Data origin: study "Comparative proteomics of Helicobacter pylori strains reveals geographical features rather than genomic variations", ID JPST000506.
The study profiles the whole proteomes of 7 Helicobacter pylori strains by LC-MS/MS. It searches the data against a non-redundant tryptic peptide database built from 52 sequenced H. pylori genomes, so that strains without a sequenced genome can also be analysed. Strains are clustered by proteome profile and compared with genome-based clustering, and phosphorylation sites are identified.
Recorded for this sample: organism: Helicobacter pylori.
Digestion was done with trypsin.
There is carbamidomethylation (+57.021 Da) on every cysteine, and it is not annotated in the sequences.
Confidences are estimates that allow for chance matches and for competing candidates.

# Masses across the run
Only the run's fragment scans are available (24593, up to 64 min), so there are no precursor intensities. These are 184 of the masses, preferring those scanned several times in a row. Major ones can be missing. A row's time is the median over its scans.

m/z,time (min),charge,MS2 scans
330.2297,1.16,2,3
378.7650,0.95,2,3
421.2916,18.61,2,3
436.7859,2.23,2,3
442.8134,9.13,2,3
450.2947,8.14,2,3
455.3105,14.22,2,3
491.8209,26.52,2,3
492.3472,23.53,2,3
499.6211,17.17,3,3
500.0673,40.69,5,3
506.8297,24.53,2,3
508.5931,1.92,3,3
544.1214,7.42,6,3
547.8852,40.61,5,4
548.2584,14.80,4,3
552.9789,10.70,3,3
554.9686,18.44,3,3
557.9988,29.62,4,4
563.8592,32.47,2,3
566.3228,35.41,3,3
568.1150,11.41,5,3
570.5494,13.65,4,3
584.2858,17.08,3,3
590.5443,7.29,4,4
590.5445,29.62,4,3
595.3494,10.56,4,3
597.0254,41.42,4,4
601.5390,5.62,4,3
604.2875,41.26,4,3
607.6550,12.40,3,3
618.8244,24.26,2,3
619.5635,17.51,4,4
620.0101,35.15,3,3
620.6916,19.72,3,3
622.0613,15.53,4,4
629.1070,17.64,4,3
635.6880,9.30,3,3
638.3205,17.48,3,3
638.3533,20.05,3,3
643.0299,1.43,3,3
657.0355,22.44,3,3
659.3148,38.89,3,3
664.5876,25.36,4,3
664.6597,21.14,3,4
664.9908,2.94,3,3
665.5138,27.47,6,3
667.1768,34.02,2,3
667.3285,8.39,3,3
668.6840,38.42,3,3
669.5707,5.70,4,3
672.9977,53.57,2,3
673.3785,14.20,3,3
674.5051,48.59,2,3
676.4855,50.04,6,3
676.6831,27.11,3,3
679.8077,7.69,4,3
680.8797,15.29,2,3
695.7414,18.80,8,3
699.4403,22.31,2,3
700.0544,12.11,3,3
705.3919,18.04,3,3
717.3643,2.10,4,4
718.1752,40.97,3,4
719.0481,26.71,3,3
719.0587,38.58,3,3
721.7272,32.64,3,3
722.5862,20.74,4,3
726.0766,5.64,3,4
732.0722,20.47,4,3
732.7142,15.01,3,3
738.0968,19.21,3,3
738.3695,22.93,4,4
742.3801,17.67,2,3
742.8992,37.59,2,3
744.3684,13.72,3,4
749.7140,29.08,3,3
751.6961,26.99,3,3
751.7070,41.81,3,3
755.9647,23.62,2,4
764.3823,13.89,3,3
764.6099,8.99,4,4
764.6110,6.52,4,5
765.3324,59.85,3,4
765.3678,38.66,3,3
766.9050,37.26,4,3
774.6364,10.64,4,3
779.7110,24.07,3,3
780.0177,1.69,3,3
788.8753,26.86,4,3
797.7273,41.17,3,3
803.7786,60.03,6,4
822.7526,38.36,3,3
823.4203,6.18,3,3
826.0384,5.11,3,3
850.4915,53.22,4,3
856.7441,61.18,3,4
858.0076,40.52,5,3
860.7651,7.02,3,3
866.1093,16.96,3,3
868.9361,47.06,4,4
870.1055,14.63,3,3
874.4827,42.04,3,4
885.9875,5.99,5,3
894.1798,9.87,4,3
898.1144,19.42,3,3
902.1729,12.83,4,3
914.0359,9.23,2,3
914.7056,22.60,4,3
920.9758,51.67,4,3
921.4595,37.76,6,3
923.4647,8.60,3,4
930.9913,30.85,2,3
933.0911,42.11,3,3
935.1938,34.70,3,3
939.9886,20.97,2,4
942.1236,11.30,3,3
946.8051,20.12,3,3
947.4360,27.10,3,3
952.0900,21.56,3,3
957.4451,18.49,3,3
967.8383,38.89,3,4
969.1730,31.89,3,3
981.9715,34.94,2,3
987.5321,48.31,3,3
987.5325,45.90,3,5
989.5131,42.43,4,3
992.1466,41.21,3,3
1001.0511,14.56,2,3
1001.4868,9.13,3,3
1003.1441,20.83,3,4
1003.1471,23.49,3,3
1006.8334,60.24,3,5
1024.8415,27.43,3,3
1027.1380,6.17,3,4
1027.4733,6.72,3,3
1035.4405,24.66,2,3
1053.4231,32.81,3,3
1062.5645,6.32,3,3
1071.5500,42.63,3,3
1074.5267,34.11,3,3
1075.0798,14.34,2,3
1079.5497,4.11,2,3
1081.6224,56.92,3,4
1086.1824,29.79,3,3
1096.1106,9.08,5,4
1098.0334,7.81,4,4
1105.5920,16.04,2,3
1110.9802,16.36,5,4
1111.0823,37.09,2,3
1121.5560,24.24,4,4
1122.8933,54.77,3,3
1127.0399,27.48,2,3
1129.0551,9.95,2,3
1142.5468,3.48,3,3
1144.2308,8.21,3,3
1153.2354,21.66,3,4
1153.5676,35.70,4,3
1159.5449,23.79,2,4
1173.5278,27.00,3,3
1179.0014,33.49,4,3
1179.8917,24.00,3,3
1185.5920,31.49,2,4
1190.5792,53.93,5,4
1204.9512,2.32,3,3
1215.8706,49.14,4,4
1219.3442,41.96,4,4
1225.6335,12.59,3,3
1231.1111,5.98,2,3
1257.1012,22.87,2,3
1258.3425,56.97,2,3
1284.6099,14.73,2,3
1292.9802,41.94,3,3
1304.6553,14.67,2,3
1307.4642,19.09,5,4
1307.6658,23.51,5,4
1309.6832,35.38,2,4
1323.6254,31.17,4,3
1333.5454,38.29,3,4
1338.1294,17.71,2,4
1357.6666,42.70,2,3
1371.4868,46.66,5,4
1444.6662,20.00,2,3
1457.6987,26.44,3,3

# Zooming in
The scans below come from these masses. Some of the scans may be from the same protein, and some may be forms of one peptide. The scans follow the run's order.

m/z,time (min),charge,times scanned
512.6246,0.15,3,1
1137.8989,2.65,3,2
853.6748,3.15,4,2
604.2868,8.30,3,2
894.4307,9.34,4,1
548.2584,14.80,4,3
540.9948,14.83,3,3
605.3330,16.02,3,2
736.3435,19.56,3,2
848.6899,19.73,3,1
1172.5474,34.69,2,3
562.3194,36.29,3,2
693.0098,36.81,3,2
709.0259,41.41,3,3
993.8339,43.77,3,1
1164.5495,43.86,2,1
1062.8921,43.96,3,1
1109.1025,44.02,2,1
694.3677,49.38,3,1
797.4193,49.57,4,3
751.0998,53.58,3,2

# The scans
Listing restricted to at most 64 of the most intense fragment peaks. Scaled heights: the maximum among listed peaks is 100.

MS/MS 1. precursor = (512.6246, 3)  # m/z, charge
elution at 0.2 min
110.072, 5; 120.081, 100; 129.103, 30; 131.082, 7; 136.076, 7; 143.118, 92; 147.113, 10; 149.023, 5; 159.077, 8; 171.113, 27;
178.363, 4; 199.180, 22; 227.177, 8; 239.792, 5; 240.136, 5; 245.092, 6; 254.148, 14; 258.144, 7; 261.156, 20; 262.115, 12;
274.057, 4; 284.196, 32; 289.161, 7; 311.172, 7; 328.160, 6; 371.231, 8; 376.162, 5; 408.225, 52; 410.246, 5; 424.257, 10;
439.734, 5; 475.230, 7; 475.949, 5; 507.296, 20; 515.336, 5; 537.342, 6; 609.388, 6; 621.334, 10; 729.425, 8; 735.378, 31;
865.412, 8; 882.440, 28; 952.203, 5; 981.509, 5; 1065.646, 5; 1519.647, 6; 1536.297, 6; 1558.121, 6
Possible sequences: {"GLLLSAVFNNVFNK": "confident"}
Protein: Iron-regulated outer membrane protein FrpB (frpB_2, A0A7G1HNH9)
Matched peaks: {"147.113": "y1", "261.156": "y2", "131.082": "y2^2", "408.225": "y3", "507.296": "y4", "254.148": "y4^2", "621.334": "y5", "311.172": "y5^2", "735.378": "y6", "882.440": "y7", "981.509": "y8", "171.113": "b2", "284.196": "b3", "129.103": "y1-H2O", "865.412": "y7-NH3", "537.342": "b6-H2O", "143.118": "a2", "159.077": "int. SA", "199.180": "int. LL-CO", "227.177": "int. LL", "240.136": "int. SAV-H2O", "258.144": "int. SAV", "328.160": "int. NNV", "371.231": "int. LSAV", "376.162": "int. FNN", "475.230": "int. VFNN", "120.081": "imm(F)"}

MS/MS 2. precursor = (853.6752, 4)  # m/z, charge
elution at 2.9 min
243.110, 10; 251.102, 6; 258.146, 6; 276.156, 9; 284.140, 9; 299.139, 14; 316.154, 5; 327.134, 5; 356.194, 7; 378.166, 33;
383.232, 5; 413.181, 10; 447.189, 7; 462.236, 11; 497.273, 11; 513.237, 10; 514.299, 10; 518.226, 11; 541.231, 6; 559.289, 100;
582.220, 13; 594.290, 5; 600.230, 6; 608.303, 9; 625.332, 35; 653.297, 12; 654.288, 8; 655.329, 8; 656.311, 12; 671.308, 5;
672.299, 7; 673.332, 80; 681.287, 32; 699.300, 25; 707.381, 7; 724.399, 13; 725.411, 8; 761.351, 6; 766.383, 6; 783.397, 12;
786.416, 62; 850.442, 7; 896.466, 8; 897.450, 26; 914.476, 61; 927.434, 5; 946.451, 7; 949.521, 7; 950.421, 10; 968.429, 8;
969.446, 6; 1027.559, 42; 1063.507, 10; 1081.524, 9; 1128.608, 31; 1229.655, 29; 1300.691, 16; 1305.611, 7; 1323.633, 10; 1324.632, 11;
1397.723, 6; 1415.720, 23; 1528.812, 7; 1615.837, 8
Possible sequences: {"VDYYGTPTALNQVGSVMSLDATTLQINPWEK": "confident"}
Protein: a variant or close relative of Ribosome-recycling factor (frr, P56398)
Matched peaks: {"276.156": "y2", "462.236": "y3", "559.289": "y4", "673.332": "y5", "786.416": "y6", "914.476": "y7", "1027.559": "y8", "1128.608": "y9", "1229.655": "y10", "1300.691": "y11", "1415.720": "y12", "1528.812": "y13", "1615.837": "y14", "378.166": "b3", "541.231": "b4", "699.300": "b6", "968.429": "b9", "1081.524": "b10", "1323.633": "b12", "258.146": "y2-H2O", "656.311": "y5-NH3", "896.466": "y7-H2O", "897.450": "y7-NH3", "681.287": "b6-H2O", "950.421": "b9-H2O", "1063.507": "b10-H2O", "1305.611": "b12-H2O", "513.237": "a4", "671.308": "a6", "243.110": "int. NQ", "284.140": "int. PW", "299.139": "int. YY-CO", "316.154": "int. SLD", "327.134": "int. YY", "356.194": "int. LNQ", "383.232": "int. PTAL", "413.181": "int. PWE", "447.189": "int. MSLD", "497.273": "int. PTALN", "625.332": "int. PTALNQ", "1324.632": "b12 M+1"}

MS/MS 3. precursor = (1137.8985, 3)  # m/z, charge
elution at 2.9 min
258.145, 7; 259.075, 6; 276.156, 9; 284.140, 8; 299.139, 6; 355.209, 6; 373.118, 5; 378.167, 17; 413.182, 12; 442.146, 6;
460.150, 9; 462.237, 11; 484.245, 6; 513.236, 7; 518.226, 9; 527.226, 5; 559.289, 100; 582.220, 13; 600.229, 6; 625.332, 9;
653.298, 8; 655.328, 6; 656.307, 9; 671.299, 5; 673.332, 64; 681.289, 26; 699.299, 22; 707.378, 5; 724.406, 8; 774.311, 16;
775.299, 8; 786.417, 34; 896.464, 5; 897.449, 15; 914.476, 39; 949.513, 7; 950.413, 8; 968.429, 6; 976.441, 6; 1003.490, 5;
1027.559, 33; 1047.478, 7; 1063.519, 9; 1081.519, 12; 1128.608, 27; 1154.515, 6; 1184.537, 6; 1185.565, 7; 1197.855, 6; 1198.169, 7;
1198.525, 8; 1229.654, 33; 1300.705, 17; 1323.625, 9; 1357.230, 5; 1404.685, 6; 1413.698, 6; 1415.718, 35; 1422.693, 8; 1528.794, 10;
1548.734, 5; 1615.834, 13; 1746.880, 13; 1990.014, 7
The same neutral mass as scan 2, at another charge and at about the same time. Shared peaks include scan 2's y6, y7, y8, y9, y10, y12, y13 and y14.
Possible sequences: {"VDYYGTPTALNQVGSVMSLDATTLQINPWEK": "confident"}
Protein: a variant or close relative of Ribosome-recycling factor (frr, P56398)
Matched peaks: {"276.156": "y2", "462.237": "y3", "559.289": "y4", "673.332": "y5", "786.417": "y6", "914.476": "y7", "1027.559": "y8", "1128.608": "y9", "1229.654": "y10", "1415.718": "y12", "1528.794": "y13", "1615.834": "y14", "1746.880": "y15", "1990.014": "y18", "378.167": "b3", "699.299": "b6", "1081.519": "b10", "1323.625": "b12", "1422.693": "b13", "258.145": "y2-H2O", "656.307": "y5-NH3", "896.464": "y7-H2O", "897.449": "y7-NH3", "681.289": "b6-H2O", "1063.519": "b10-H2O", "1404.685": "b13-H2O", "1548.734": "b15-H2O", "284.140": "int. PW", "413.182": "int. PWE", "527.226": "int. NPWE", "625.332": "int. PTALNQ"}

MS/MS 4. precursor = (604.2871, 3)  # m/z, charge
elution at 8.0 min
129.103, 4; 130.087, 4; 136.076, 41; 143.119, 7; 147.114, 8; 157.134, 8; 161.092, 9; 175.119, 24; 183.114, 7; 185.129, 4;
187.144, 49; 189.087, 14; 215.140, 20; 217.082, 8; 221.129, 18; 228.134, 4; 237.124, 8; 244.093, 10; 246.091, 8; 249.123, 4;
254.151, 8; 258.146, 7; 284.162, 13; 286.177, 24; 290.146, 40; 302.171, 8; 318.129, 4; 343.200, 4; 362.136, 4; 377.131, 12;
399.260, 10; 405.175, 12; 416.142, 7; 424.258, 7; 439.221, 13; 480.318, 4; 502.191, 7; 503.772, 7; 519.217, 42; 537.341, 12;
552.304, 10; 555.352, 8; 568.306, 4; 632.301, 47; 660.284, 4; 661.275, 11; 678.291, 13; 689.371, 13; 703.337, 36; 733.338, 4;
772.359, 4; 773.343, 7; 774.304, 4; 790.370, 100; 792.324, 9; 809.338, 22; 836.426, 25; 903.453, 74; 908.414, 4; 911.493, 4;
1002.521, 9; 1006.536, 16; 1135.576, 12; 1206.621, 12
Possible sequences: {"TSLMMNMVLSALNDDR": "confident"}
Protein: Replicative DNA helicase (HGK51_06520, A0ABD7CE79)
Matched peaks: {"175.119": "y1", "290.146": "y2", "405.175": "y3", "519.217": "y4", "632.301": "y5", "703.337": "y6", "790.370": "y7", "903.453": "y8", "1002.521": "y9", "189.087": "b2", "302.171": "b3", "678.291": "b6", "809.338": "b7", "908.414": "b8", "502.191": "y4-NH3", "772.359": "y7-H2O", "773.343": "y7-NH3", "284.162": "b3-H2O", "660.284": "b6-H2O", "661.275": "b6-NH3", "161.092": "a2", "157.134": "int. AL-CO", "185.129": "int. AL", "228.134": "int. LN", "246.091": "int. MN", "377.131": "int. MMN"}
Likely also present: TIALVGLGDQDTYSETFAEGIFHIYEK [z=5] - y1 147.114, b2 215.140, b3 286.177, b4 399.260, y3 439.221, y4 552.304, b6 555.352, y6 836.426, y8 1006.536, y9 1135.576, y10 1206.621

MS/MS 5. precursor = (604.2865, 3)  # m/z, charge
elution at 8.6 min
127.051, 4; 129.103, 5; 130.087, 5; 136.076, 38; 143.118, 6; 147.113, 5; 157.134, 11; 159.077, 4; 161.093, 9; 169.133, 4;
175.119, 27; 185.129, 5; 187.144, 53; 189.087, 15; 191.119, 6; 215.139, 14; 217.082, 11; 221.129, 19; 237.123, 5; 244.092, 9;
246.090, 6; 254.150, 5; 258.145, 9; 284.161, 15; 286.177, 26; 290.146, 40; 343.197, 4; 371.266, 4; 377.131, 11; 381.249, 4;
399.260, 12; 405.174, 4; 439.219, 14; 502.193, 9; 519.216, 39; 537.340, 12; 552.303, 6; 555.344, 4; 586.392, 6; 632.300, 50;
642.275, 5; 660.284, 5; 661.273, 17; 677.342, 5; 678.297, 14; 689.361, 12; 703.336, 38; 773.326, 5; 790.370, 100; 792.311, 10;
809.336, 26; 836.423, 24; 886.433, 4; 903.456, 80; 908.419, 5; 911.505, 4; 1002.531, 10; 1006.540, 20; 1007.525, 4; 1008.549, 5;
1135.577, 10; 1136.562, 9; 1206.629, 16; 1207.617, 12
Same precursor as scan 4. The peaks in common include that scan's y2, y3, y4, y5, y6, y7, y8 and y9.
Possible sequences: {"TSLMMNMVLSALNDDR": "confident"}
Protein: Replicative DNA helicase (HGK51_06520, A0ABD7CE79)
Matched peaks: {"175.119": "y1", "290.146": "y2", "405.174": "y3", "519.216": "y4", "632.300": "y5", "703.336": "y6", "790.370": "y7", "903.456": "y8", "1002.531": "y9", "189.087": "b2", "678.297": "b6", "809.336": "b7", "502.193": "y4-NH3", "886.433": "y8-NH3", "284.161": "b3-H2O", "660.284": "b6-H2O", "661.273": "b6-NH3", "792.311": "b7-NH3", "161.093": "a2", "157.134": "int. AL-CO", "159.077": "int. SA", "185.129": "int. AL", "246.090": "int. MN", "377.131": "int. MMN"}

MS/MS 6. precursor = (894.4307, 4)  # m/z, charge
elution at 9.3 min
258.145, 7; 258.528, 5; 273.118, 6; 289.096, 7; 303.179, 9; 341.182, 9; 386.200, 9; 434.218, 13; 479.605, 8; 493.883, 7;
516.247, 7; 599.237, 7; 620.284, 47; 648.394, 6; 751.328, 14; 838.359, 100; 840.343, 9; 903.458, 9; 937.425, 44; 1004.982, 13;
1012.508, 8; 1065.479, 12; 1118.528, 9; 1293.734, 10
Possible sequences: {"QSGLFIQSEVDEHPALAWLLNCQVSMGEMQR via the M+1 peak": "leaning", "QSGLFIQSEVDEHPALAWLLDCQVSMGEMQR": "doubtful", "QSGLFIQSEVNEHPALAWLLDCQVSMGEMQR via the M+1 peak": "doubtful"}
The evidence is split between these peptides.
Protein: a variant or close relative of Tryptophan--tRNA ligase (trpS, A0AAE7P6T2), if the peptide is right
Matched peaks (best match): {"303.179": "y2", "434.218": "y3", "620.284": "y5", "751.328": "y6", "838.359": "y7", "937.425": "y8", "1065.479": "y9", "273.118": "b3", "386.200": "b4", "1004.982": "b18^2", "516.247": "b5-NH3", "258.145": "int. SGL", "289.096": "int. CQ"}

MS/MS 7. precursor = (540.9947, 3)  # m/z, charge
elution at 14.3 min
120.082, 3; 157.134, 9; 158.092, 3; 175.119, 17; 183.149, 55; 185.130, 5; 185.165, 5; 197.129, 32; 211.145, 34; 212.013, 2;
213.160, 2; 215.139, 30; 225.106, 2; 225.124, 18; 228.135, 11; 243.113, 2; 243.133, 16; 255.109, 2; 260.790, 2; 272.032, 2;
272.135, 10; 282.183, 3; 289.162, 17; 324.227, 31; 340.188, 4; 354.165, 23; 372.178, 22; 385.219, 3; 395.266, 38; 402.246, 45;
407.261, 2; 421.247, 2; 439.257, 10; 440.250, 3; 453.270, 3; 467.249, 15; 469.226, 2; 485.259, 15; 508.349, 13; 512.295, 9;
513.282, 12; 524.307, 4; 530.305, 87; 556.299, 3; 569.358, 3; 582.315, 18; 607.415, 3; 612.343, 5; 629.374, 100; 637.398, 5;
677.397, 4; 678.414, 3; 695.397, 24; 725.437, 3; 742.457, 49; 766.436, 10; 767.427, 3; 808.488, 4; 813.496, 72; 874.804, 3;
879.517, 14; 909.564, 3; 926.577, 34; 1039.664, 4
Possible sequences: {"ELEIPIIALVQLNR": "confident"}
Protein: Replicative DNA helicase (HGK51_06520, A0ABD7CE79)
Matched peaks: {"175.119": "y1", "289.162": "y2", "402.246": "y3", "530.305": "y4", "629.374": "y5", "742.457": "y6", "813.496": "y7", "926.577": "y8", "1039.664": "y9", "243.133": "b2", "372.178": "b3", "485.259": "b4", "582.315": "b5", "695.397": "b6", "808.488": "b7", "879.517": "b8", "158.092": "y1-NH3", "272.135": "y2-NH3", "385.219": "y3-NH3", "512.295": "y4-H2O", "513.282": "y4-NH3", "612.343": "y5-NH3", "725.437": "y6-NH3", "225.124": "b2-H2O", "354.165": "b3-H2O", "467.249": "b4-H2O", "215.139": "a2", "157.134": "int. IA-CO", "183.149": "int. IP-CO", "185.130": "int. IA", "185.165": "int. LV-CO", "211.145": "int. IP", "213.160": "int. LV", "228.135": "int. VQ", "324.227": "int. IPI", "340.188": "int. EIP", "395.266": "int. PIIA", "453.270": "int. LEIP", "508.349": "int. PIIAL", "607.415": "int. PIIALV"}

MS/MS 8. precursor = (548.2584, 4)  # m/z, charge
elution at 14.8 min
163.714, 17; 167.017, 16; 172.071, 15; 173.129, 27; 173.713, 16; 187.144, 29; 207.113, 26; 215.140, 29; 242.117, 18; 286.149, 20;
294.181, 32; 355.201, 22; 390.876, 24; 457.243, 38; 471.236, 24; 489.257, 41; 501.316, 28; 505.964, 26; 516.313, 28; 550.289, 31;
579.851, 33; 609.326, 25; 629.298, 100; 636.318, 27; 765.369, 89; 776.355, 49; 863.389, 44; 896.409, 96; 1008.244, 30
Possible sequences: {"HHTLFEMLGNFSFGDYFK": "confident"}
Protein: Alanine--tRNA ligase (alaS, A0A2T6VU43)
Matched peaks: {"294.181": "y2", "457.243": "y3", "629.298": "y5", "776.355": "y6", "863.389": "y7", "489.257": "b4", "636.318": "b5", "765.369": "b6", "896.409": "b7", "172.071": "int. GN", "187.144": "int. TL-CO", "215.140": "int. TL"}

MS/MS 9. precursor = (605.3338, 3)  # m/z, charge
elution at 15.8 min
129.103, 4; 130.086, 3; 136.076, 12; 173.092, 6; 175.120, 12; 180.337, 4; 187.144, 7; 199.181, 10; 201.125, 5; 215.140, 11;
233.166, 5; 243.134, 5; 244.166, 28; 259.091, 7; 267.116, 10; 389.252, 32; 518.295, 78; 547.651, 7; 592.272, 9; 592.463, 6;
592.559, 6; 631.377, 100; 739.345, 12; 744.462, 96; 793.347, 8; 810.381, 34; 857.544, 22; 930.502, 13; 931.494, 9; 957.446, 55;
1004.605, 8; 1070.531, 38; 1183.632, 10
Possible sequences: {"KGYENFAFILLETIR": "tentative", "KGYENFAFIILETIR": "tentative"}
The I/L forms fit the peaks equally well.
Protein: Lipid A biosynthesis lauroyl acyltransferase (HGK51_01440, A0ABD7CBL6)
Matched peaks (best match): {"175.120": "y1", "389.252": "y3", "518.295": "y4", "631.377": "y5", "744.462": "y6", "857.544": "y7", "1004.605": "y8", "592.272": "b5", "739.345": "b6", "810.381": "b7", "957.446": "b8", "1070.531": "b9", "1183.632": "b10", "793.347": "b7-NH3", "187.144": "int. TI-CO", "215.140": "int. TI", "243.134": "int. LE", "136.076": "imm(Y)"}

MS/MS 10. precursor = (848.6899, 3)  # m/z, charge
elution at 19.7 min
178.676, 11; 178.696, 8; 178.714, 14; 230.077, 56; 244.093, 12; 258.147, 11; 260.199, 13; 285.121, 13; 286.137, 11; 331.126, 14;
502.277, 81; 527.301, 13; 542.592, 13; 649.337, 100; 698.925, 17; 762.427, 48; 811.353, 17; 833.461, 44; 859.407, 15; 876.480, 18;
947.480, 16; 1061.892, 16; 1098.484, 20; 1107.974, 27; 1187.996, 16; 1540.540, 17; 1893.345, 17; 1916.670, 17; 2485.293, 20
Possible sequences: not identified

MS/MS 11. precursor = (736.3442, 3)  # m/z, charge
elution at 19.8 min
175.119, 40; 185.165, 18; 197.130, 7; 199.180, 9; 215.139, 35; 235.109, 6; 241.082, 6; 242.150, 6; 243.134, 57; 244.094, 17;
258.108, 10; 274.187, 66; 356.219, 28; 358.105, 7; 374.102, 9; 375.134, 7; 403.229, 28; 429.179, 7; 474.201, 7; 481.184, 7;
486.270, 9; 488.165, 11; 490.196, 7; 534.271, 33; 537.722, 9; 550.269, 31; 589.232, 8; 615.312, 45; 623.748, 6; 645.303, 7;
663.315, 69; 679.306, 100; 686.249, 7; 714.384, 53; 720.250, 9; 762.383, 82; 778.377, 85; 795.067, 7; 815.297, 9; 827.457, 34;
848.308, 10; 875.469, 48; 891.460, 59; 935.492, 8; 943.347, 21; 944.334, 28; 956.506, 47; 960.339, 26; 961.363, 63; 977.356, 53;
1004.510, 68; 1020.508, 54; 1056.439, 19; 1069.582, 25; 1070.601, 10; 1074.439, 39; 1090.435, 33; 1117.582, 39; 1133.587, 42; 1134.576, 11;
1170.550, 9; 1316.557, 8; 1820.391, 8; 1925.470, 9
Possible sequences: {"QDMVDDQELLELVEM(ox)EVR": "confident"}
Protein: Elongation factor Tu (tuf, P56003)
Matched peaks: {"175.119": "y1", "274.187": "y2", "403.229": "y3", "550.269": "y4", "679.306": "y5", "778.377": "y6", "891.460": "y7", "1020.508": "y8", "1133.587": "y9", "244.094": "b2", "375.134": "b3", "474.201": "b4", "589.232": "b5", "961.363": "b8", "1074.439": "b9", "1316.557": "b11", "486.270": "y4-CH4SO", "615.312": "y5-CH4SO", "827.457": "y7-CH4SO", "956.506": "y8-CH4SO", "1069.582": "y9-CH4SO", "358.105": "b3-NH3", "686.249": "b6-H2O", "815.297": "b7-NH3", "943.347": "b8-H2O", "944.334": "b8-NH3", "1056.439": "b9-H2O", "215.139": "int. EL-CO", "243.134": "int. EL", "258.108": "int. QE", "356.219": "int. ELL", "488.165": "int. DDQE"}

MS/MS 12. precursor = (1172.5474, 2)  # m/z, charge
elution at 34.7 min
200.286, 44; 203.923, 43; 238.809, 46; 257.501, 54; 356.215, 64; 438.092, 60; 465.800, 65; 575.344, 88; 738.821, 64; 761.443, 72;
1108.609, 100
Possible sequences: {"VLADMAMNDM(ox)QAFESVLESVK": "doubtful", "VLADMAM(ox)NDMQAFESVLESVK": "doubtful", "VLADM(ox)AMNDMQAFESVLESVK": "doubtful"}
The fragments leave the site open.
Protein: Large ribosomal subunit protein bL20 (rplT, A0A0L0Q7E5), if the peptide is right
Matched peaks (best match): {"575.344": "y5", "761.443": "y7", "1108.609": "y10"}

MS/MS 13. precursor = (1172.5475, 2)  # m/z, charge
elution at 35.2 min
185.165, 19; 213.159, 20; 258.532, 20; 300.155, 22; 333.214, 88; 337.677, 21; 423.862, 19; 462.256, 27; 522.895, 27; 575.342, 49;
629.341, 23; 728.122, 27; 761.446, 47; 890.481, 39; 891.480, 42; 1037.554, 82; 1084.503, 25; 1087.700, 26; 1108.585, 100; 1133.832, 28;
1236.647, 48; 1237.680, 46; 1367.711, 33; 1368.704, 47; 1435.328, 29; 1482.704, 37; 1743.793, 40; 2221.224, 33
Possible sequences: {"VLADMAM(ox)NDMQAFESVLESVK": "leaning", "VLADM(ox)AMNDMQAFESVLESVK": "doubtful"}
The fragments leave the site open.
Protein: Large ribosomal subunit protein bL20 (rplT, A0A0L0Q7E5)
Matched peaks (best match): {"333.214": "y3", "462.256": "y4", "575.342": "y5", "761.446": "y7", "890.481": "y8", "1037.554": "y9", "1108.585": "y10", "1236.647": "y11", "1367.711": "y12", "1482.704": "y13", "1743.793": "y15", "213.159": "b2", "185.165": "a2", "300.155": "int. LAD", "891.480": "y8 M+1", "1368.704": "y12 M+1"}

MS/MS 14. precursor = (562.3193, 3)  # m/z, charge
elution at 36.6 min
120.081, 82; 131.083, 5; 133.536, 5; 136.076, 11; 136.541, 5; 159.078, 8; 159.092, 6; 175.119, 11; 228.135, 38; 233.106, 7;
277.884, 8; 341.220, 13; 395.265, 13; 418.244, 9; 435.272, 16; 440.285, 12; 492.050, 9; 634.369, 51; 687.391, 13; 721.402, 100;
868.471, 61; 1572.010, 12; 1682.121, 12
Possible sequences: {"INLVYTLFSAQFLR": "confident"}
Protein: Cytochrome C biogenesis protein (F7218_06870, A0A7K1P1I0)
Matched peaks: {"175.119": "y1", "435.272": "y3", "634.369": "y5", "721.402": "y6", "868.471": "y7", "228.135": "b2", "341.220": "b3", "440.285": "b4", "418.244": "y3-NH3", "131.083": "int. SA-CO", "159.078": "int. SA", "120.081": "imm(F)", "136.076": "imm(Y)"}

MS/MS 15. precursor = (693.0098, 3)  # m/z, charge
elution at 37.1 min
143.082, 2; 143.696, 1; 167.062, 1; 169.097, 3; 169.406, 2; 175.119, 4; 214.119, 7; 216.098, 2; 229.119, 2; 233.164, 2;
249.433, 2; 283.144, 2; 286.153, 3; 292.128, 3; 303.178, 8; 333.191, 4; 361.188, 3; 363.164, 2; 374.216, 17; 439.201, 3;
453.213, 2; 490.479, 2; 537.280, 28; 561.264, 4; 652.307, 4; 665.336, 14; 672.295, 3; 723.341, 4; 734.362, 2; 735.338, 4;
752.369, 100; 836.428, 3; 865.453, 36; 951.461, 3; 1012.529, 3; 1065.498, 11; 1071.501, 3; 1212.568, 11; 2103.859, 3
Possible sequences: {"AAAFYQALDNFISQYAQR": "confident"}
Protein: Iron-regulated outer membrane protein FrpB (frpB_2, A0A7G1HNH9)
Matched peaks: {"175.119": "y1", "303.178": "y2", "374.216": "y3", "537.280": "y4", "665.336": "y5", "752.369": "y6", "865.453": "y7", "1012.529": "y8", "143.082": "b2", "214.119": "b3", "361.188": "b4", "652.307": "b6", "723.341": "b7", "836.428": "b8", "951.461": "b9", "1065.498": "b10", "1212.568": "b11", "286.153": "y2-NH3", "734.362": "y6-H2O", "735.338": "y6-NH3", "333.191": "a4", "216.098": "int. SQ", "229.119": "int. LD", "292.128": "int. YQ", "363.164": "int. YQA", "439.201": "int. FYQ", "453.213": "int. AAFY"}

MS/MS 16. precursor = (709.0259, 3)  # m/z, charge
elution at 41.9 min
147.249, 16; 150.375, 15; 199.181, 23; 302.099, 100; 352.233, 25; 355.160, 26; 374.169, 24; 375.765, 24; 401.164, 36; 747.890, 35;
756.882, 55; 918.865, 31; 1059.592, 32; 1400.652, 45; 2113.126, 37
Possible sequences: {"GDEVVIIAYNHLQYSFEK": "tentative"}
Protein: Valyl-tRNA synthetase (EGM89_02550, A0AB74KM81), if the peptide is right
Matched peaks: {"756.882": "y12^2", "302.099": "b3", "401.164": "b4"}

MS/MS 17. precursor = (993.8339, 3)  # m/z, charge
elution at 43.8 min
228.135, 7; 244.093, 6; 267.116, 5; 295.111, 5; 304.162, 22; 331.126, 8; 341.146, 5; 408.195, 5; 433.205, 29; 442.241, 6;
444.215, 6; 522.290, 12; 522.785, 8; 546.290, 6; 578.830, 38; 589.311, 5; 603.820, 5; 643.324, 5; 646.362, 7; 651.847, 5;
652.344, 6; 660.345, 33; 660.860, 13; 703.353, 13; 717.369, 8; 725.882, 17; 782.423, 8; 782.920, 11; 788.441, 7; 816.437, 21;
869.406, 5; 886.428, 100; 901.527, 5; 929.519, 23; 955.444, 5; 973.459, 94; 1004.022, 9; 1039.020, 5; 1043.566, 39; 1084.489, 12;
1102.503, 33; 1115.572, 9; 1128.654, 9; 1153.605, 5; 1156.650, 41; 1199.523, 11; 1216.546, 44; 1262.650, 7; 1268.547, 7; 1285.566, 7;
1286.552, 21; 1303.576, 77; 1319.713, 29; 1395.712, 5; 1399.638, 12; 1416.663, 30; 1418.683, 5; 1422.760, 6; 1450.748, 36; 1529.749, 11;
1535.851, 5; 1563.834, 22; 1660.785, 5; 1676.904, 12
Possible sequences: {"REGVFNLLNIYMLLSNESPENIEER": "confident"}
Protein: Tryptophan--tRNA ligase (trpS, A0AAE7P6T2)
Matched peaks: {"304.162": "y2", "433.205": "y3", "546.290": "y4", "886.428": "y7", "973.459": "y8", "1102.503": "y9", "1216.546": "y10", "1303.576": "y11", "1416.663": "y12", "1529.749": "y13", "1660.785": "y14", "442.241": "b4", "589.311": "b5", "703.353": "b6", "816.437": "b7", "929.519": "b8", "1043.566": "b9", "522.290": "b9^2", "1156.650": "b10", "578.830": "b10^2", "1319.713": "b11", "1450.748": "b12", "725.882": "b12^2", "1563.834": "b13", "782.423": "b13^2", "1004.022": "b17^2", "869.406": "y7-NH3", "955.444": "y8-H2O", "1084.489": "y9-H2O", "1199.523": "y10-NH3", "1285.566": "y11-H2O", "1286.552": "y11-NH3", "1399.638": "y12-NH3", "651.847": "b11-NH3^2", "717.369": "b12-NH3^2", "1039.020": "b18-NH3^2", "788.441": "a7", "901.527": "a8", "1128.654": "a10", "1422.760": "a12", "1535.851": "a13", "228.135": "int. NL", "244.093": "int. NE", "267.116": "int. YM-CO", "295.111": "int. YM", "331.126": "int. SNE", "341.146": "int. PEN", "408.195": "int. IYM", "652.344": "b11-NH3^2 M+1", "782.920": "b13^2 M+1"}

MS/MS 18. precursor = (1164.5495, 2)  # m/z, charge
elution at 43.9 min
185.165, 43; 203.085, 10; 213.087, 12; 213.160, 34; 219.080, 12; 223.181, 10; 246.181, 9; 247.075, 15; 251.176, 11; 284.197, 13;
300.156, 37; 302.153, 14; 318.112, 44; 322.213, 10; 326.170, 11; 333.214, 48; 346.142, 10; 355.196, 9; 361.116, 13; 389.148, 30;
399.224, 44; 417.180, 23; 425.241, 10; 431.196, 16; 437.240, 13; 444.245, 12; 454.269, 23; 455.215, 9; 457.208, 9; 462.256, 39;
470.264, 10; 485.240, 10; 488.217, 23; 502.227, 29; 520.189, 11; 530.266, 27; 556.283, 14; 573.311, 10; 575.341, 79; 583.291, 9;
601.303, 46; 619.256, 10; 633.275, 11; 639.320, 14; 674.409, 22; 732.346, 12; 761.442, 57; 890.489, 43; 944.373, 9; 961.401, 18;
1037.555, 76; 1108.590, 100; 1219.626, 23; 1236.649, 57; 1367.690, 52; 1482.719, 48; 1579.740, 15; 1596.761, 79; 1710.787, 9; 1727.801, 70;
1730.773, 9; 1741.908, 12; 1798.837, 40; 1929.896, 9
Possible sequences: {"VLADMAMNDMQAFESVLESVK": "confident"}
Protein: Large ribosomal subunit protein bL20 (rplT, A0A0L0Q7E5)
Matched peaks: {"246.181": "y2", "333.214": "y3", "462.256": "y4", "575.341": "y5", "674.409": "y6", "761.442": "y7", "890.489": "y8", "1037.555": "y9", "1108.590": "y10", "1236.649": "y11", "1367.690": "y12", "1482.719": "y13", "1596.761": "y14", "1727.801": "y15", "1798.837": "y16", "213.160": "b2", "284.197": "b3", "399.224": "b4", "530.266": "b5", "601.303": "b6", "732.346": "b7", "444.245": "y4-H2O", "1219.626": "y11-NH3", "1579.740": "y14-NH3", "1710.787": "y15-NH3", "583.291": "b6-H2O", "185.165": "a2", "573.311": "a6", "203.085": "int. MA", "219.080": "int. DM-CO", "247.075": "int. DM", "300.156": "int. LAD", "318.112": "int. ADM", "361.116": "int. MND", "389.148": "int. ADMA", "431.196": "int. LADM"}

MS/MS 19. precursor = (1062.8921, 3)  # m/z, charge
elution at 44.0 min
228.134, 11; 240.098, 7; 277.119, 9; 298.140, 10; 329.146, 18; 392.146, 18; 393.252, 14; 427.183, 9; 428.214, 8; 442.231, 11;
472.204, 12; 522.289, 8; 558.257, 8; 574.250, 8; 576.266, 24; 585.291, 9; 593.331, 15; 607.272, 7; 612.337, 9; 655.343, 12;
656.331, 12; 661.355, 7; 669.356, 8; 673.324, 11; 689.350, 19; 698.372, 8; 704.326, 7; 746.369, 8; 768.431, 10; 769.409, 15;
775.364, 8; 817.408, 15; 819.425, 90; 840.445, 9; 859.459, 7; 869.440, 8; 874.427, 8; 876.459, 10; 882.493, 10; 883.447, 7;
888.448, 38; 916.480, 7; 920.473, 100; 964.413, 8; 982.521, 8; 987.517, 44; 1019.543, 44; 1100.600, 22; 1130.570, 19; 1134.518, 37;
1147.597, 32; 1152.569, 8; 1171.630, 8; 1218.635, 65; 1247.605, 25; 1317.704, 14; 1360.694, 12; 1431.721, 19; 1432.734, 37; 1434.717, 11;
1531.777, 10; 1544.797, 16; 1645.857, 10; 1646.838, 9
Possible sequences: {"ALFEDIQAVIAEQLNVDVAQVTPEAEFVK": "confident"}
Protein: Acyl carrier protein (acpP, A0A2T6ST15)
Matched peaks: {"393.252": "y3", "522.289": "y4", "593.331": "y5", "819.425": "y7", "920.473": "y8", "1019.543": "y9", "1147.597": "y10", "1218.635": "y11", "1317.704": "y12", "1432.734": "y13", "1645.857": "y15", "576.266": "b5", "689.350": "b6", "817.408": "b7", "888.448": "b8", "987.517": "b9", "1100.600": "b10", "1171.630": "b11", "1130.570": "y10-NH3", "558.257": "b5-H2O", "661.355": "a6", "228.134": "int. LN", "277.119": "int. FE", "298.140": "int. PEA", "329.146": "int. AEQ", "392.146": "int. FED", "427.183": "int. PEAE", "428.214": "int. DIQA", "442.231": "int. IAEQ", "574.250": "int. PEAEF", "673.324": "int. PEAEFV"}

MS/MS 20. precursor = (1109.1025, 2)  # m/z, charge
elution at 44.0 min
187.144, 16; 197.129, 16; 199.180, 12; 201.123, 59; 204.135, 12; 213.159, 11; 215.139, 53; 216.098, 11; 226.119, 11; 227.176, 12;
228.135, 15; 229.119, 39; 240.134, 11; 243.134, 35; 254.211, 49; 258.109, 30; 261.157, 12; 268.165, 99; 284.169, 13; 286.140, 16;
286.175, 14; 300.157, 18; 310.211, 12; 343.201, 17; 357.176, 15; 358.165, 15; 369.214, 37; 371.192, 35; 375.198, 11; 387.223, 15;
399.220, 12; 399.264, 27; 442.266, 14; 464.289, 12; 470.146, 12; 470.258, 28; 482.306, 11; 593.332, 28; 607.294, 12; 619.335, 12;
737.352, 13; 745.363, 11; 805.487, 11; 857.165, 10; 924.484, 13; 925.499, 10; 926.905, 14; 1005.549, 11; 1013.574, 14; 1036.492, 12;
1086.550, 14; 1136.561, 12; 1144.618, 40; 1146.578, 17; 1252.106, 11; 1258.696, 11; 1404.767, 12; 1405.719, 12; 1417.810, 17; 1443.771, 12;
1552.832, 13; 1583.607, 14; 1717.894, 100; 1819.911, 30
Possible sequences: {"ATIITPSEFLGNLMQLLNNK": "fairly confident"}
Protein: Elongation factor 4 (lepA, O25122)
Matched peaks: {"261.157": "y2", "375.198": "y3", "1144.618": "y10", "1404.767": "y12", "1717.894": "y15", "286.175": "b3", "399.264": "b4", "268.165": "b3-H2O", "482.306": "b5-H2O", "286.140": "int. TPS"}

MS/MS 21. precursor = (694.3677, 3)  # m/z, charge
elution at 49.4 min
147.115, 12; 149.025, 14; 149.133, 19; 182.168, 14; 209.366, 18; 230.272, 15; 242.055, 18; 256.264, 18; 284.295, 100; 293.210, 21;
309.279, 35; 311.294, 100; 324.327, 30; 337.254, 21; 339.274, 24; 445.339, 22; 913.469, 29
Possible sequences: none found

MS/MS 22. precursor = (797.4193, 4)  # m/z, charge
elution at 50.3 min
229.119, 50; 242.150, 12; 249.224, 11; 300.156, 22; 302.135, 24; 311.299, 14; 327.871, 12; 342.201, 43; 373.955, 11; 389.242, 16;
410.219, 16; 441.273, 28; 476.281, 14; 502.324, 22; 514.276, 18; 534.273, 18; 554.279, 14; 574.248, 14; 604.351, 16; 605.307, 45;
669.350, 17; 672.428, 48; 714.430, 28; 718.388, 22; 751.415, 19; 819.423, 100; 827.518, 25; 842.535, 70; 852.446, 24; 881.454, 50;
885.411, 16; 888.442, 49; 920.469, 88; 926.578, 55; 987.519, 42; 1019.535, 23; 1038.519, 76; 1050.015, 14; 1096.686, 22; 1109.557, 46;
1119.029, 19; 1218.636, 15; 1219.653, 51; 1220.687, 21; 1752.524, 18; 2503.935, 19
The same neutral mass as scan 19, in a different charge state, but 6 min later. Shared peaks include scan 19's b8, b9, y7, y8, y9 and y11.
Possible sequences: {"ALFEDIQAVIAEQLNVDVAQVTPEAEFVK": "tentative"}
Protein: Acyl carrier protein (acpP, A0A2T6ST15), if the peptide is right
Matched peaks: {"819.423": "y7", "410.219": "y7^2", "920.469": "y8", "1019.535": "y9", "1218.636": "y11", "888.442": "b8", "987.519": "b9", "574.248": "int. PEAEF"}

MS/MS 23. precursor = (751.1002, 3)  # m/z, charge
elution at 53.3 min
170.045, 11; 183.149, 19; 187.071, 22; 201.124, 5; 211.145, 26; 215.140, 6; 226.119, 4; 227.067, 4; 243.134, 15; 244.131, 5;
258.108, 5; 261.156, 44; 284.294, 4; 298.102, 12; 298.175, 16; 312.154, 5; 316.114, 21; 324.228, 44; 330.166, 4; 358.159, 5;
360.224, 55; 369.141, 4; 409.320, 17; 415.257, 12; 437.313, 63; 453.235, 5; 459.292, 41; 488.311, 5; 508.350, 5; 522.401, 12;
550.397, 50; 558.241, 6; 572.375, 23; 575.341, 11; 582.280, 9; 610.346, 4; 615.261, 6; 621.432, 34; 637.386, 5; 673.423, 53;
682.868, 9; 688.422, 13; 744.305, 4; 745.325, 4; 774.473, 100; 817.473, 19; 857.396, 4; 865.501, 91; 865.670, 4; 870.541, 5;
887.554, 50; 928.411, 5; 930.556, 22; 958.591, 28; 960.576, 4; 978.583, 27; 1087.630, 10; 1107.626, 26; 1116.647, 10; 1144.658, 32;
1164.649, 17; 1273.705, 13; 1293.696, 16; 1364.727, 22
Possible sequences: {"PLLIIAEDIEGEALTTLVVNK": "fairly confident"}
Protein: Chaperonin GroEL (groEL, P42383)
Matched peaks: {"261.156": "y2", "360.224": "y3", "459.292": "y4", "572.375": "y5", "673.423": "y6", "774.473": "y7", "887.554": "y8", "958.591": "y9", "1087.630": "y10", "1144.658": "y11", "1273.705": "y12", "211.145": "b2", "324.228": "b3", "437.313": "b4", "550.397": "b5", "621.432": "b6", "865.501": "b8", "978.583": "b9", "1107.626": "b10", "1164.649": "b11", "1293.696": "b12", "1364.727": "b13", "244.131": "y2-NH3", "870.541": "y8-NH3", "960.576": "b9-H2O", "183.149": "a2", "409.320": "a4", "522.401": "a5", "187.071": "int. EG", "215.140": "int. LT", "243.134": "int. IE", "258.108": "int. GEA", "298.102": "int. AED-H2O", "316.114": "int. AED", "358.159": "int. EDI", "415.257": "int. TTLV"}

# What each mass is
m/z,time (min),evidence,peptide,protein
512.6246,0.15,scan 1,GLLLSAVFNNVFNK,Iron-regulated outer membrane protein FrpB (A0A7G1HNH9)
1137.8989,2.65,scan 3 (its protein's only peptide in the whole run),VDYYGTPTALNQVGSVMSLDATTLQINPWEK,a variant or close relative of frr (rests on one peptide)
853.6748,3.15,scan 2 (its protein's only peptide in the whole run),VDYYGTPTALNQVGSVMSLDATTLQINPWEK,a variant or close relative of frr (rests on one peptide)
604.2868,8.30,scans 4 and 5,TSLMMNMVLSALNDDR,Replicative DNA helicase (A0ABD7CE79)
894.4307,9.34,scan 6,QSGLFIQSEVDEHPALAWLLNCQVSMGEMQR via the M+1 peak (uncertain),"a variant or close relative of trpS, if the peptide is right"
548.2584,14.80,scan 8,HHTLFEMLGNFSFGDYFK,alaS
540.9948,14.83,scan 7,ELEIPIIALVQLNR,Replicative DNA helicase (A0ABD7CE79)
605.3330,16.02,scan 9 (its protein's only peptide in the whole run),KGYENFAFILLETIR (I or L uncertain),Lipid A biosynthesis lauroyl acyltransferase (A0ABD7CBL6) (rests on one peptide)
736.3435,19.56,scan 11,QDMVDDQELLELVEM(ox)EVR,tuf
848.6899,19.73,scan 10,unknown,-
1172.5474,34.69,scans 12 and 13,VLADMAM(ox)NDMQAFESVLESVK (site uncertain),rplT
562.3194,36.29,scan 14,INLVYTLFSAQFLR,Cytochrome C biogenesis protein (A0A7K1P1I0)
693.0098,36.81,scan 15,AAAFYQALDNFISQYAQR,Iron-regulated outer membrane protein FrpB (A0A7G1HNH9)
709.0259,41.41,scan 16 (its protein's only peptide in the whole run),GDEVVIIAYNHLQYSFEK (uncertain),"Valyl-tRNA synthetase (A0AB74KM81), if the peptide is right (rests on one peptide)"
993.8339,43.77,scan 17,REGVFNLLNIYMLLSNESPENIEER,trpS
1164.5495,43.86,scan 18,VLADMAMNDMQAFESVLESVK,rplT
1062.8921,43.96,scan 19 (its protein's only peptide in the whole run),ALFEDIQAVIAEQLNVDVAQVTPEAEFVK,acpP (rests on one peptide)
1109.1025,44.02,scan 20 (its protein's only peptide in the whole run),ATIITPSEFLGNLMQLLNNK,lepA (rests on one peptide)
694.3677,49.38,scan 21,unknown,-
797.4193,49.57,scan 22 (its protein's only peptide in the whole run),ALFEDIQAVIAEQLNVDVAQVTPEAEFVK (uncertain),"acpP, if the peptide is right (rests on one peptide)"
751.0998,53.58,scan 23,PLLIIAEDIEGEALTTLVVNK,groEL

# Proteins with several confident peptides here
- Scans 1 and 15: 2 peptides of Iron-regulated outer membrane protein FrpB (frpB_2, A0A7G1HNH9). These scans cover residues 578-595 and 738-751 of its 791 residues.
- Scans 4, 5 and 7: 2 peptides of Replicative DNA helicase (HGK51_06520, A0ABD7CE79). These scans cover residues 210-225 and 344-357 of its 488 residues.